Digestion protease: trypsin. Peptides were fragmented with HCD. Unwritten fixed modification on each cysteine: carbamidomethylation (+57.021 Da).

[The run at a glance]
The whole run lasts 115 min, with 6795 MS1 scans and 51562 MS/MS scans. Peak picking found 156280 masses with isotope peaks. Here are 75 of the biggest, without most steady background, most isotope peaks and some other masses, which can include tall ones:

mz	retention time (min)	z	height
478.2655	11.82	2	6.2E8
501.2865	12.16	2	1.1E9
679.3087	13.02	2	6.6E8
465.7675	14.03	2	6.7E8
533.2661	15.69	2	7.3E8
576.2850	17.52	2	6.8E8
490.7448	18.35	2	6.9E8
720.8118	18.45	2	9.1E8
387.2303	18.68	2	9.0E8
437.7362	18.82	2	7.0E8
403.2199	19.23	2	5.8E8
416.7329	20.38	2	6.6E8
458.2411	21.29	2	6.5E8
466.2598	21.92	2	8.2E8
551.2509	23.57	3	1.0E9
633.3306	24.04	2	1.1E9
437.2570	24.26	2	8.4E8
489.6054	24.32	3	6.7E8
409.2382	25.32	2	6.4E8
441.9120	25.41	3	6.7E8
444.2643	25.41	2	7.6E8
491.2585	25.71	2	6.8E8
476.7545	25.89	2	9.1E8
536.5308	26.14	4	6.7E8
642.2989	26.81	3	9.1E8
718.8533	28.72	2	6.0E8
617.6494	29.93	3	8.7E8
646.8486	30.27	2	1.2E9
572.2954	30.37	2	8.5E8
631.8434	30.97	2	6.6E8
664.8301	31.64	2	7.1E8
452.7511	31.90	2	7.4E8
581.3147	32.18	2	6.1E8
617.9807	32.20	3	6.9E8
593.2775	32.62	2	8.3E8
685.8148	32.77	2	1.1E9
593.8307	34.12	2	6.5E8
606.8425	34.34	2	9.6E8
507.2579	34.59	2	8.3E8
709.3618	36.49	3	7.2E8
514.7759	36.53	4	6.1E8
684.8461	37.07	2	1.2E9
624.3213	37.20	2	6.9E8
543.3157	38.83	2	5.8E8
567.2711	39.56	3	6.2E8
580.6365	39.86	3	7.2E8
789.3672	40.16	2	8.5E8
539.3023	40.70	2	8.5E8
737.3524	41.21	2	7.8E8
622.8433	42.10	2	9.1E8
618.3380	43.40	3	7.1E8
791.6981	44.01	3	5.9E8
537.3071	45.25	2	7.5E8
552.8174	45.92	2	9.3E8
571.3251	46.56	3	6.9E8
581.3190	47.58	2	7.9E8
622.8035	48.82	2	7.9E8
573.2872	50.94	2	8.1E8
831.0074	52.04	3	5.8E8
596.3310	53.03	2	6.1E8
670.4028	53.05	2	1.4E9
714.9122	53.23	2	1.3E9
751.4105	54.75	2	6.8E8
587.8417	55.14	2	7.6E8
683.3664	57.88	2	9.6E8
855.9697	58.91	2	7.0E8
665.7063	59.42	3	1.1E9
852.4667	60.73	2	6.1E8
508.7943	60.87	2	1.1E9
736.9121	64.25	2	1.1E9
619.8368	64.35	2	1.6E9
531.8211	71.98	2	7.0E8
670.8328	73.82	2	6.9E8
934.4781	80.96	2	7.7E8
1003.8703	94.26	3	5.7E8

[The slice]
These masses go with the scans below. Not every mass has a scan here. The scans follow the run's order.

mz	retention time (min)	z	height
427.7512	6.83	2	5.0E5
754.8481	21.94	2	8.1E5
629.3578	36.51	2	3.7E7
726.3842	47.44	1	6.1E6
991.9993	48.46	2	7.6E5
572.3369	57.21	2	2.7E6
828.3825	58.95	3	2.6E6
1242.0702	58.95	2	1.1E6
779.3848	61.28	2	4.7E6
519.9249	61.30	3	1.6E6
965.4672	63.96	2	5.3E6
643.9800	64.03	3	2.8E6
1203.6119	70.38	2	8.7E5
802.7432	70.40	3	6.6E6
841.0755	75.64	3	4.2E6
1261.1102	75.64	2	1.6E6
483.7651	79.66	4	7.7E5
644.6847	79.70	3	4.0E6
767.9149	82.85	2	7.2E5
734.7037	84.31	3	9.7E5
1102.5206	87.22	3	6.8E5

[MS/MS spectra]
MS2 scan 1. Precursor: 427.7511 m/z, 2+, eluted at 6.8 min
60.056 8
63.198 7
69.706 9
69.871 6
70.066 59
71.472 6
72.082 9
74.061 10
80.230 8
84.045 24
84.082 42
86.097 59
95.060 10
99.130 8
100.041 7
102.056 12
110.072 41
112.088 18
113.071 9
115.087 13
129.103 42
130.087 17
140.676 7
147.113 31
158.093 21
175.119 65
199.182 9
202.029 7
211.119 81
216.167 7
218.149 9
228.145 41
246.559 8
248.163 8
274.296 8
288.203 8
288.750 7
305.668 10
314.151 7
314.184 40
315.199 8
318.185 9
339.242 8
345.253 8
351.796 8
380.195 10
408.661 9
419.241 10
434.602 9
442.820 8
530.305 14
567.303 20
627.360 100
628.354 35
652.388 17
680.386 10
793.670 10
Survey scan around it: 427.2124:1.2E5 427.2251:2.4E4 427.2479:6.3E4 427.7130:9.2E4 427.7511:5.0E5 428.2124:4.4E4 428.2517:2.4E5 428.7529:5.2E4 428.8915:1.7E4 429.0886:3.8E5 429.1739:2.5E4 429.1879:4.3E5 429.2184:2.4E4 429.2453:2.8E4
Best match: ARPNQIR
Match confidence: 0.90
Peak assignments: immonium P 70.066, immonium Q-NH3 84.045, immonium L/I 86.097, immonium R-NH3 112.088, y1-NH3 158.093, y1 175.119, b2-NH3 211.119, b2 228.145, y2 288.203, y5-NH3 2+ 305.668, y5 2+ 314.184, precursor-NH3 2+ 419.241, y4 530.305, b5 567.303, y5 627.360, a6 652.388, b6 680.386

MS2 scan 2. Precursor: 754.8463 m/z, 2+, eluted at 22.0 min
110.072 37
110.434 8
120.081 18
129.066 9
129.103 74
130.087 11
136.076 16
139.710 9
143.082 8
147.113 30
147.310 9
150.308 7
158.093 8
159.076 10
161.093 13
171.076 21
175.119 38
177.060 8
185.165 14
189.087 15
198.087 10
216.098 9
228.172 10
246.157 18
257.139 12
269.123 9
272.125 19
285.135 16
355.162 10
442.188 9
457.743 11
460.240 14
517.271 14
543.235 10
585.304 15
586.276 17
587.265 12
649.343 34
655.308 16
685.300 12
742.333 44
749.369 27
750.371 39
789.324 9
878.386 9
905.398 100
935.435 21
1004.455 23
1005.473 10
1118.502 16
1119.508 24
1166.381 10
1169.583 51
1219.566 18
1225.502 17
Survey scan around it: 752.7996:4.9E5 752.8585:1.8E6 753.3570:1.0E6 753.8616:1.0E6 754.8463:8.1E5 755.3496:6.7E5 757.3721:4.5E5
Best match: TSTTNVYSSTYER
Match confidence: 0.99
Peak assignments: immonium Y 136.076, y1-NH3 158.093, a2 161.093, b2-H2O 171.076, y1 175.119, b2 189.087, b3-H2O 272.125, b6-H2O 586.276, b6-NH3 587.265, y5 655.308, y6 742.333, y7 905.398, y8 1004.455, y9 1118.502, y10 1219.566

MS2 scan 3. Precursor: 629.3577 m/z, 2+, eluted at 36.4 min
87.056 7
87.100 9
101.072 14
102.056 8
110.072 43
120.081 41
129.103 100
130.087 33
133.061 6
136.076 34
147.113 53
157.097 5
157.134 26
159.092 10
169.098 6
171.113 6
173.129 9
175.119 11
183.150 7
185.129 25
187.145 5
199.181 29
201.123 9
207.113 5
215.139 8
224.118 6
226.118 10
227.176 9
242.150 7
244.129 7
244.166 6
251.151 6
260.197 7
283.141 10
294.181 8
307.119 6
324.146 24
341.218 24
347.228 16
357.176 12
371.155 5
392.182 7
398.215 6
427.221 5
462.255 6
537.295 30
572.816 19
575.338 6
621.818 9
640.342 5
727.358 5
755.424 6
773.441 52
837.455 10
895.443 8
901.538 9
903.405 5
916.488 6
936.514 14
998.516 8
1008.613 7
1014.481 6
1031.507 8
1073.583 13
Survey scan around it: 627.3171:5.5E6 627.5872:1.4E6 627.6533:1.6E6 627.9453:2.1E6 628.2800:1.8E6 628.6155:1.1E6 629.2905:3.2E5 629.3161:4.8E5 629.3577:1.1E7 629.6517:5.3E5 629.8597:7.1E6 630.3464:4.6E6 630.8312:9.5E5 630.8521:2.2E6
Best match: LAGDKPTLDSLK
Match confidence: 0.99
Peak assignments: y1-H2O 129.103, y1-NH3 130.087, y1 147.113, a2 157.134, b2 185.129, b3 242.150, y2 260.197, y3 347.228, b4 357.176, internal PTLD 427.221, y4 462.255, y10 2+ 537.295, y11 2+ 572.816, y5 575.338, y7-H2O 755.424, y7 773.441, y8 901.538, b10 998.516, y10 1073.583

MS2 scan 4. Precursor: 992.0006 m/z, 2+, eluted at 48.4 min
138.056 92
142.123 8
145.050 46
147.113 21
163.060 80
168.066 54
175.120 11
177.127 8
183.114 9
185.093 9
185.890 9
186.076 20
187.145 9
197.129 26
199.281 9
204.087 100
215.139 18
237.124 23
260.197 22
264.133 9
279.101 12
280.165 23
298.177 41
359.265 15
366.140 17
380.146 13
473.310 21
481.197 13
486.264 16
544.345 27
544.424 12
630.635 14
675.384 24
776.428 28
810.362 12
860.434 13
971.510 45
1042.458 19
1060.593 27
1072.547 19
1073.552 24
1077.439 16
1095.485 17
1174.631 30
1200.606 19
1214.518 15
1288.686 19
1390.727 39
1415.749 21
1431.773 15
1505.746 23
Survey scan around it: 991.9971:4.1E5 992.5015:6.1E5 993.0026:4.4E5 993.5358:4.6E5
Best match: LTTYDTNNGNLTMANVIK
Match confidence: 0.99
Peak assignments: y1 147.113, a2 187.145, b2-H2O 197.129, b2 215.139, y2 260.197, b3-H2O 298.177, y3 359.265, internal TYD 380.146, y4 473.310, y5 544.345, y6 675.384, y7 776.428, y10 1060.593, b10-NH3 1077.439, y11 1174.631, y12 1288.686

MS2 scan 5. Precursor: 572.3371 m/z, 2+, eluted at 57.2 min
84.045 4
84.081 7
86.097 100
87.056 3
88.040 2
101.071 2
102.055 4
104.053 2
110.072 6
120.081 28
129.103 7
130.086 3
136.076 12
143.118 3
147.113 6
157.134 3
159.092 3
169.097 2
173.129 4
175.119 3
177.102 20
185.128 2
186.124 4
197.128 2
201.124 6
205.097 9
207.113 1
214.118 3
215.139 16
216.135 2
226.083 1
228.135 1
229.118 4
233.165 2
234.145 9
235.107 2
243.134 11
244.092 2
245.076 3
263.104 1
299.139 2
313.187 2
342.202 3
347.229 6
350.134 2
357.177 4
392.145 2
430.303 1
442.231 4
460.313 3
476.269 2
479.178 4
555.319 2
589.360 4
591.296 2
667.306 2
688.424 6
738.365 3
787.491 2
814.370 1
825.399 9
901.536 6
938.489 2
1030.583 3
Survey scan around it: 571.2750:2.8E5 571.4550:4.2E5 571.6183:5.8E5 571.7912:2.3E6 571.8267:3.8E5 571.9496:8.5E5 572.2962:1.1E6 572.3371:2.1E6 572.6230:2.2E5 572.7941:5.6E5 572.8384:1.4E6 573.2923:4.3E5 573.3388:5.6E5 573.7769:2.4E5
Best match: IENVVELLSK
Match confidence: 0.99
Peak assignments: immonium E-H2O 84.045, immonium K-NH3 84.081, immonium L/I 86.097, immonium N 87.056, immonium E 102.055, y1-H2O 129.103, y1-NH3 130.086, y1 147.113, internal LS-CO 173.129, internal NV-CO 186.124, internal LS 201.124, internal NV 214.118, a2 215.139, y2-H2O 216.135, internal EN-H2O 226.083, internal VE 229.118, y2 234.145, b2 243.134, internal EN 244.092, internal NVV 313.187, internal VEL 342.202, y3 347.229, b3 357.177, internal ENVV 442.231, y4 460.313, b5 555.319, y5 589.360, y6 688.424, y7 787.491, y8 901.536, y9 1030.583
Likely co-fragmented peptide: GFLSFDEISK (2+, m/z 571.79): b2 205.097, y4 476.269, y5 591.296, b6 667.306, y6 738.365, y7 825.399, y8 938.489

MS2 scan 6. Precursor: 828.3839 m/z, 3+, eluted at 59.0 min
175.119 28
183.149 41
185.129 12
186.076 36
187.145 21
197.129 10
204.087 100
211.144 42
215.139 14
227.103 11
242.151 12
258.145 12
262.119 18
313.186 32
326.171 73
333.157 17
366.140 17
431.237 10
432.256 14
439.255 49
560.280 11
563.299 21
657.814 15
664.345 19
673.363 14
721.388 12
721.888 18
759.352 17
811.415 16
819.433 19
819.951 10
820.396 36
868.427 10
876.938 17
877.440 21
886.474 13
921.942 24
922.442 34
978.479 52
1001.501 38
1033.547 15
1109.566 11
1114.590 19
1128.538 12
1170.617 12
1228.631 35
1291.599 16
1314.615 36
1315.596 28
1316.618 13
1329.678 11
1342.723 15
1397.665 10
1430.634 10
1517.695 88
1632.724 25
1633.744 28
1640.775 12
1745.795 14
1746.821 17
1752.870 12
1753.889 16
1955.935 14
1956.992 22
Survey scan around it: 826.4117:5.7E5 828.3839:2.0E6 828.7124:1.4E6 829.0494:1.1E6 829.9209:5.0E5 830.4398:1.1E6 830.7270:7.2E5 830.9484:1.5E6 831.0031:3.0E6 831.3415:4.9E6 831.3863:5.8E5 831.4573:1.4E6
Best match: IPIDPEYN(+730.26)FTMGSLR
Match confidence: 0.90
Peak assignments: y1 175.119, a2 183.149, HexNAc-H2O oxonium 186.076, HexNAc oxonium 204.087, b2 211.144, internal GSL 258.145, internal PID 326.171, HexHexNAc oxonium 366.140, y4 432.256, b4 439.255, y5 563.299, y11 2+ 657.814, y6 664.345, y7 811.415, y14 2+ 820.396, Y0 2+ 876.938, Y0 2+ iso1 877.440, Y1 2+ 978.479, y11 1314.615, Y0 1752.870, Y0 iso1 1753.889, Y1 1955.935

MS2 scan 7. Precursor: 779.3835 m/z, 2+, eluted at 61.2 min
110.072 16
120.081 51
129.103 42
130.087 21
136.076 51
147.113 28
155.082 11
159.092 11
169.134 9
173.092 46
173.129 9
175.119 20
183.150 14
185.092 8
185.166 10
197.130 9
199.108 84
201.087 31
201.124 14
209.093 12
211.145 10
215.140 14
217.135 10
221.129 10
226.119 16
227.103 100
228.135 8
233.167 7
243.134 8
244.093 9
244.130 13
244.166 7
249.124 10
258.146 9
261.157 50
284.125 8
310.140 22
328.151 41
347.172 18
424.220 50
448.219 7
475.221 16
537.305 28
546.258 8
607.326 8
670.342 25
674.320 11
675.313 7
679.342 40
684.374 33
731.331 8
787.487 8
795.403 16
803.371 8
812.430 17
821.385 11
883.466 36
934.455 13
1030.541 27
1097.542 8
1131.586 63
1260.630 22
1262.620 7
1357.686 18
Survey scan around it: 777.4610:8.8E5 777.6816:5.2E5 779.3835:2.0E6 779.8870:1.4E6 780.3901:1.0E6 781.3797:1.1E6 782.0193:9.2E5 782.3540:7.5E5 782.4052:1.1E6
Best match: AEPETFAQFLYNK
Match confidence: 0.99
Peak assignments: immonium F 120.081, y1-H2O 129.103, y1-NH3 130.087, immonium Y 136.076, y1 147.113, a2 173.092, internal EP-CO 199.108, b2 201.087, internal EP-H2O 209.093, internal TF-CO 221.129, internal EP 227.103, y2-NH3 244.130, internal TF 249.124, y2 261.157, internal PET-H2O 310.140, internal PET 328.151, internal FAQ 347.172, y3 424.220, internal TFAQ 448.219, internal PETF 475.221, y4 537.305, internal PETFA 546.258, y11-H2O 2+ 670.342, internal PETFAQ 674.320, y11 2+ 679.342, y5 684.374, y6-NH3 795.403, y6 812.430, y7 883.466, y8 1030.541, y9 1131.586, y10 1260.630, y11 1357.686

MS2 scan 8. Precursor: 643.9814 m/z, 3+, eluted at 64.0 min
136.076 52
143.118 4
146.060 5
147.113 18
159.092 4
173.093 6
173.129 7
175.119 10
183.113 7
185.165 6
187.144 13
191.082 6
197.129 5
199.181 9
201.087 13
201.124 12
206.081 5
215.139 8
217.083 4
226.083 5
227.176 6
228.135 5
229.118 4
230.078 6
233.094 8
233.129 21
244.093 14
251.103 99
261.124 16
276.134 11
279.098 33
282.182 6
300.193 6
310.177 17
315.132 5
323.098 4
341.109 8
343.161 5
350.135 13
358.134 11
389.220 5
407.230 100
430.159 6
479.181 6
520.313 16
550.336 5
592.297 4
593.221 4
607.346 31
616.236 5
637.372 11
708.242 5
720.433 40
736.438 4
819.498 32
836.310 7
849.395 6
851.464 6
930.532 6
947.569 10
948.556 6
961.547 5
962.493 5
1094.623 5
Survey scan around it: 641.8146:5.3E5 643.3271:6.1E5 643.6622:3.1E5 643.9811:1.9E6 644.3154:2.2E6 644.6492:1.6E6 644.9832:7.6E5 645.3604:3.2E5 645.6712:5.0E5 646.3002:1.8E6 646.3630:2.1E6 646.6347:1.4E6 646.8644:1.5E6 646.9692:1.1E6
Best match: DYAENDQFQVLSLPYK
Match confidence: 0.99
Peak assignments: immonium Y 136.076, y1 147.113, internal AE-CO 173.093, internal LS-CO 173.129, internal LS-H2O 183.113, internal AE 201.087, internal LS 201.124, internal EN-H2O 226.083, internal QV 228.135, internal ND 230.078, internal PY-CO 233.129, internal EN 244.093, a2 251.103, internal PY 261.124, internal QF 276.134, b2 279.098, internal VLS-H2O 282.182, internal VLS 300.193, y2 310.177, internal AEN 315.132, b3 350.135, internal NDQ 358.134, y3-H2O 389.220, y3 407.230, internal AEND 430.159, b4 479.181, y4 520.313, b5 593.221, y5 607.346, b6 708.242, y6 720.433, y7 819.498, b7 836.310, y8-NH3 930.532, y9 1094.623

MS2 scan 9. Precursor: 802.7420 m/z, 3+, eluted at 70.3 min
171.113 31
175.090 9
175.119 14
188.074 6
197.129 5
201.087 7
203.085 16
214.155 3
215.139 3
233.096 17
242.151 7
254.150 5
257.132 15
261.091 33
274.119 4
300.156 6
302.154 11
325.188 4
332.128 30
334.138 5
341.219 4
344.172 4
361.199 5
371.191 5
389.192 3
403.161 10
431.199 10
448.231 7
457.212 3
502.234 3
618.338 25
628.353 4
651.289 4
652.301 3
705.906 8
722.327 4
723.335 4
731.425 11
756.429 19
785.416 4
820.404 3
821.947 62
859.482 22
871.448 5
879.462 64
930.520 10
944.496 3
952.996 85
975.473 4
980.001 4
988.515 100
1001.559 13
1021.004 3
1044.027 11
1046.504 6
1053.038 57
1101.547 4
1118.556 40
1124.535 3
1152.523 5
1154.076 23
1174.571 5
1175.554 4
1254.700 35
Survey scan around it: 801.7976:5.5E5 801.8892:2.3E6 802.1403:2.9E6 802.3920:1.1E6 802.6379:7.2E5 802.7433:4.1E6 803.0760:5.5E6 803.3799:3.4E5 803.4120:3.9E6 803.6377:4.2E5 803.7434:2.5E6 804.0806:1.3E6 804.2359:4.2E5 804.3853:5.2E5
Best match: VAMEAFDMTRPGVAAGALGLSWR
Match confidence: 0.99
Peak assignments: b2 171.113, internal AM-CO 175.090, y1 175.119, internal EA 201.087, internal AM 203.085, internal MT 233.096, internal VAA 242.151, internal PGV 254.150, internal ME 261.091, internal SW 274.119, b3 302.154, internal PGVA 325.188, internal AME 332.128, internal AFD 334.138, y2-NH3 344.172, y2 361.199, b4 431.199, y3 448.231, b5 502.234, y5 618.338, y14 2+ 705.906, y6 731.425, y15 2+ 756.429, y16 2+ 821.947, y8 859.482, y17 2+ 879.462, y9 930.520, y18 2+ 952.996, b20 2+ 980.001, y19 2+ 988.515, y10 1001.559, y20-H2O 2+ 1044.027, y20 2+ 1053.038, y21 2+ 1118.556, b10 1152.523, y22 2+ 1154.076, y13 1254.700

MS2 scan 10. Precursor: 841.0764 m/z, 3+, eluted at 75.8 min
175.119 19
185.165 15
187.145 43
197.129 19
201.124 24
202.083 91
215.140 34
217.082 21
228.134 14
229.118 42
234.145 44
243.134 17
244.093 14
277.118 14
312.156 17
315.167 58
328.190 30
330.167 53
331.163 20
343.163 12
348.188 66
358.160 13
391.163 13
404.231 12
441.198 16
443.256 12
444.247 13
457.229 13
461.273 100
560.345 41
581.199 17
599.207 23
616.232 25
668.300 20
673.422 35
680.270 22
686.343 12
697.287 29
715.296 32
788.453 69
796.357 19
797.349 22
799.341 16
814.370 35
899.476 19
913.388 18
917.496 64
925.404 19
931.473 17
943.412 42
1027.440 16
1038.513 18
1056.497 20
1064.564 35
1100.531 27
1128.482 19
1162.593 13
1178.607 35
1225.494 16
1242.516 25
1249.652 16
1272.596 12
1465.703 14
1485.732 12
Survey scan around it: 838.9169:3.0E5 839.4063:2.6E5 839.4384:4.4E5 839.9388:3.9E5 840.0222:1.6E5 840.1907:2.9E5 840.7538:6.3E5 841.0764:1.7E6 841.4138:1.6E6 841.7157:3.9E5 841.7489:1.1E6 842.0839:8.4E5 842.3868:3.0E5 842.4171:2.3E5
Best match: GGGGSGNEVVELTDANFEDLVLNSK
Match confidence: 0.99
Peak assignments: internal LT-CO 187.145, internal LT-H2O 197.129, internal EV-CO 201.124, internal NS 202.083, internal LT 215.140, internal TD 217.082, internal LN 228.134, internal EV 229.118, y2 234.145, internal EL 243.134, internal NE 244.093, internal FE 277.118, internal LTD-H2O 312.156, internal LNS 315.167, internal EVV 328.190, internal LTD 330.167, y3-NH3 331.163, internal NEV 343.163, y3 348.188, internal EDL 358.160, internal NFE 391.163, y4-NH3 444.247, internal EVVE 457.229, y4 461.273, y5 560.345, b8-NH3 599.207, b8 616.232, y6 673.422, b9-H2O 697.287, b9 715.296, y7 788.453, b10-H2O 796.357, b10-NH3 797.349, b10 814.370, y8-H2O 899.476, y8 917.496, b11-H2O 925.404, b11 943.412, b12 1056.497, y9 1064.564, y10 1178.607, y11 1249.652

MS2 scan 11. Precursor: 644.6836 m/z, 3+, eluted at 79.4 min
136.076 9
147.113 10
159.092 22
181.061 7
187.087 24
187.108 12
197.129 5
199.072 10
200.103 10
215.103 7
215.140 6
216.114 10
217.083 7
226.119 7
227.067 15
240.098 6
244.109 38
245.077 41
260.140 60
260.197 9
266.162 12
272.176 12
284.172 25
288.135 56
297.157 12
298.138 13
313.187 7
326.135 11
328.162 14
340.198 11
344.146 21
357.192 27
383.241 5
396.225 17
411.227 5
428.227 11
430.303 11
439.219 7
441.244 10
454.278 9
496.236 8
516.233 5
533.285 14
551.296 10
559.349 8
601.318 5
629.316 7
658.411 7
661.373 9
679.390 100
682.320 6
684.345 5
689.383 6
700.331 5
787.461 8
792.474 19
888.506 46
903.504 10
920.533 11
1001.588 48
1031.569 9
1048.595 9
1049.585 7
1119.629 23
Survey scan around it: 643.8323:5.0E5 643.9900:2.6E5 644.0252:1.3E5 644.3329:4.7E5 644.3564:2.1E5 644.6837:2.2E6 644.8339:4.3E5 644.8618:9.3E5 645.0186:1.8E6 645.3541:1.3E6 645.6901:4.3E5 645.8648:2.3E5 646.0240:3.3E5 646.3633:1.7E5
Best match: EDVLGWIAQQIPQAVHK
Match confidence: 0.99
Peak assignments: y1 147.113, immonium W 159.092, a2 217.083, b2-H2O 227.067, b2 245.077, y2-H2O 266.162, y2 284.172, internal PQA 297.157, internal IAQ 313.187, b3-H2O 326.135, internal AQQ 328.162, y6 2+ 340.198, b3 344.146, internal LGW 357.192, y3 383.241, internal PQAV 396.225, internal GWIA 428.227, b4-H2O 439.219, internal IAQQ 441.244, y4 454.278, b5-H2O 496.236, internal PQAVH 533.285, y6 679.390, b6-H2O 682.320, b6 700.331, y7 792.474, y8-NH3 903.504, y8 920.533, y9-NH3 1031.569, y9 1048.595, y10 1119.629

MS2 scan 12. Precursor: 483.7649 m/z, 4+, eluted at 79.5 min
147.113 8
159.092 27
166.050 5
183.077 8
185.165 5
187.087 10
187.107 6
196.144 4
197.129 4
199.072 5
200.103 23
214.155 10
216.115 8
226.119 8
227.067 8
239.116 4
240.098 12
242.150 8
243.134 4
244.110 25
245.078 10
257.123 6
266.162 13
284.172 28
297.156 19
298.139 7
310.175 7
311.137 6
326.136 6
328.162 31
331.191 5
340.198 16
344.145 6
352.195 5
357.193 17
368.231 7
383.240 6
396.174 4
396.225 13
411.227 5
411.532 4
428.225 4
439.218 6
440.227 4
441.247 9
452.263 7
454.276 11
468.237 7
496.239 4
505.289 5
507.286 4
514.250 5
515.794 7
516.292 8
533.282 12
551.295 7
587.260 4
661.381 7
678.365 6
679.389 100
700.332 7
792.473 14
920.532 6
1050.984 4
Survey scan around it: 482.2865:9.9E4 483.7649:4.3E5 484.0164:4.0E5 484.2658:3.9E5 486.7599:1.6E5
Same neutral mass as scan 11, in a different charge state and at about the same time. Shared peaks include that scan's y1, y2, y3, y4, y6, y6 2+, y7 and y8.
Best match: EDVLGWIAQQIPQAVHK
Match confidence: 0.99
Peak assignments: y1 147.113, immonium W 159.092, internal AQ 200.103, internal QI-CO 214.155, internal GW-CO 216.115, internal PQ 226.119, b2-H2O 227.067, internal QI 242.150, internal GW 244.110, b2 245.078, internal QQ 257.123, y2-H2O 266.162, y2 284.172, internal PQA 297.156, b3-H2O 326.136, internal AQQ 328.162, y6 2+ 340.198, b3 344.145, internal LGW 357.193, y3 383.240, internal PQAV 396.225, b4-H2O 439.218, internal IAQQ 441.247, y4 454.276, b5-H2O 496.239, b5 514.250, internal PQAVH 533.282, y6 679.389, b6 700.332, y7 792.473, y8 920.532

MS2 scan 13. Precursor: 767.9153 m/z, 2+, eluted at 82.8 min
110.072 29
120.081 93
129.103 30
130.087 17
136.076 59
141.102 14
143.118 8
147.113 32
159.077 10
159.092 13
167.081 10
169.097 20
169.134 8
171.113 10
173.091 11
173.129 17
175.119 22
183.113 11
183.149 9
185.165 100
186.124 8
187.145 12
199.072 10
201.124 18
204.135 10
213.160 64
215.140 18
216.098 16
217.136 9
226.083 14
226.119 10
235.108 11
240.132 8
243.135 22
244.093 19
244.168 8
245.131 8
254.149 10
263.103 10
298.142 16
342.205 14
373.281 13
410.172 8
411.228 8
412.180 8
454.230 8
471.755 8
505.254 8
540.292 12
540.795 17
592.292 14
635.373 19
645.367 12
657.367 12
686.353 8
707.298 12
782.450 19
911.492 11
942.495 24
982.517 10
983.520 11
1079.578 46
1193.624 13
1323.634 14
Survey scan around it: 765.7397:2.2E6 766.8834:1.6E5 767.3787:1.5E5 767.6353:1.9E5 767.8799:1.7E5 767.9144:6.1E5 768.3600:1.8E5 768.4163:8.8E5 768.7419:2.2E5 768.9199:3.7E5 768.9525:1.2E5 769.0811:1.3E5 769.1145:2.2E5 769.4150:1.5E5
Best match: VLENPAEFFDLLK
Match confidence: 0.99
Peak assignments: immonium F 120.081, y1-H2O 129.103, y1-NH3 130.087, internal PA-CO 141.102, y1 147.113, internal PA 169.097, a2 185.165, b2 213.160, internal LE-CO 215.140, internal EN-CO 216.098, internal EN-H2O 226.083, internal FD-CO 235.108, internal LE 243.135, internal EN 244.093, internal FD 263.103, internal PAE 298.142, b3 342.205, y3 373.281, internal FFD 410.172, internal ENPA 412.180, internal LENP 454.230, y9 2+ 540.292, y5 635.373, y6 782.450, y7 911.492, y8 982.517, y8 iso1 983.520, y9 1079.578, y10 1193.624

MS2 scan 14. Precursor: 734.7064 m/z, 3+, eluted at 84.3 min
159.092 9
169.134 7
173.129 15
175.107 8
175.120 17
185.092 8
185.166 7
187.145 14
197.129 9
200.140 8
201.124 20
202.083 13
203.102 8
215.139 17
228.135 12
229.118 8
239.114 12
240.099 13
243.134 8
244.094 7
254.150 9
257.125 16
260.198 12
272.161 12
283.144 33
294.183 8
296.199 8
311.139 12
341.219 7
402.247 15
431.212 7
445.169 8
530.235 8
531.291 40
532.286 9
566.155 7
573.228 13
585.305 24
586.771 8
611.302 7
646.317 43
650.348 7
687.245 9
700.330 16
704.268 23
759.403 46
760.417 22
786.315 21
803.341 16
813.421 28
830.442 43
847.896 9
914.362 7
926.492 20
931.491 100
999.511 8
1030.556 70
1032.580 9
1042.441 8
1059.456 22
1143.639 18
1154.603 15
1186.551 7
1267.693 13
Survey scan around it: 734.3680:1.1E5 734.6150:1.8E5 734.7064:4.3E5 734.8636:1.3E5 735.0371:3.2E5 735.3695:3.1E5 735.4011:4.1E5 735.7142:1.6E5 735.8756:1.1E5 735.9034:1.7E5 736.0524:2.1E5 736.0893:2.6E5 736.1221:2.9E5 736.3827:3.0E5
Best match: NSNEQMVQQIVTALDENIR
Match confidence: 0.90
Peak assignments: internal VT-CO 173.129, y1 175.120, internal VQ-CO 200.140, internal VT 201.124, b2 202.083, internal VQ 228.135, internal LD 229.118, internal NE 244.094, internal VTA-H2O 254.150, internal QQ 257.125, internal VTA 272.161, internal QIV 341.219, y3 402.247, b4 445.169, y4 531.291, b5 573.228, y5 646.317, b6-NH3 687.245, b6 704.268, y6 759.403, b7-NH3 786.315, b7 803.341, y7 830.442, b8-NH3 914.362, y8 931.491, y9 1030.556, b9 1059.456, y10 1143.639

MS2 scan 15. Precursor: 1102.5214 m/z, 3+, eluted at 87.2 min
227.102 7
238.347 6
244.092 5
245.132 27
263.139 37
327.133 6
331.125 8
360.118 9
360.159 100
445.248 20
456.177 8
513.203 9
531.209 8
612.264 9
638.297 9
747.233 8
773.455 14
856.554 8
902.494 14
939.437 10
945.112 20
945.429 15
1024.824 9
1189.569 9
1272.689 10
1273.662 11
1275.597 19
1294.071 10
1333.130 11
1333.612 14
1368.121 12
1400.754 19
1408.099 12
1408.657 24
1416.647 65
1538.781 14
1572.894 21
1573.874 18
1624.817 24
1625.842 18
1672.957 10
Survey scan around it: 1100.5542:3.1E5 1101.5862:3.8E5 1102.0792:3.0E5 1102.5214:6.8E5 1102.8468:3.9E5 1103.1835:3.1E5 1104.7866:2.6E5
Best match: MIDIPADGDCMYNAISHQLQEEGIEISVR via the M+1 peak
Match confidence: 0.90
Peak assignments: internal ADG 244.092, b2 245.132, b3 360.159, y7 773.455, y8 902.494, y11 1272.689, y24 2+ 1368.121, y12 1400.754, y25 2+ 1416.647, y14 1624.817

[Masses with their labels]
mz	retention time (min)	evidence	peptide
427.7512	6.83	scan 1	ARPNQIR
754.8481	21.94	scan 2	TSTTNVYSSTYER
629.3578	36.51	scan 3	LAGDKPTLDSLK
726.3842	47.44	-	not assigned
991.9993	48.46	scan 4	LTTYDTNNGNLTMANVIK
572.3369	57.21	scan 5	IENVVELLSK
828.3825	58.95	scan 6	IPIDPEYN(+730.26)FTMGSLR
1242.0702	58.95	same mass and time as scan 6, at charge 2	IPIDPEYN(+730.26)FTMGSLR
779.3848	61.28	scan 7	AEPETFAQFLYNK
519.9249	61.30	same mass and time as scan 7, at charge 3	AEPETFAQFLYNK
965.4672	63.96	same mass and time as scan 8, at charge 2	DYAENDQFQVLSLPYK
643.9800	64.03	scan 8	DYAENDQFQVLSLPYK
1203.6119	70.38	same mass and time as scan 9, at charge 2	VAMEAFDMTRPGVAAGALGLSWR
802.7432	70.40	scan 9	VAMEAFDMTRPGVAAGALGLSWR
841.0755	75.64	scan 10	GGGGSGNEVVELTDANFEDLVLNSK
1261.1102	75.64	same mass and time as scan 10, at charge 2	GGGGSGNEVVELTDANFEDLVLNSK
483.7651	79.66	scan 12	EDVLGWIAQQIPQAVHK
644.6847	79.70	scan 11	EDVLGWIAQQIPQAVHK
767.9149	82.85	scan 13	VLENPAEFFDLLK
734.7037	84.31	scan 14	NSNEQMVQQIVTALDENIR
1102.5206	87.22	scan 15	MIDIPADGDCMYNAISHQLQEEGIEISVR via the M+1 peak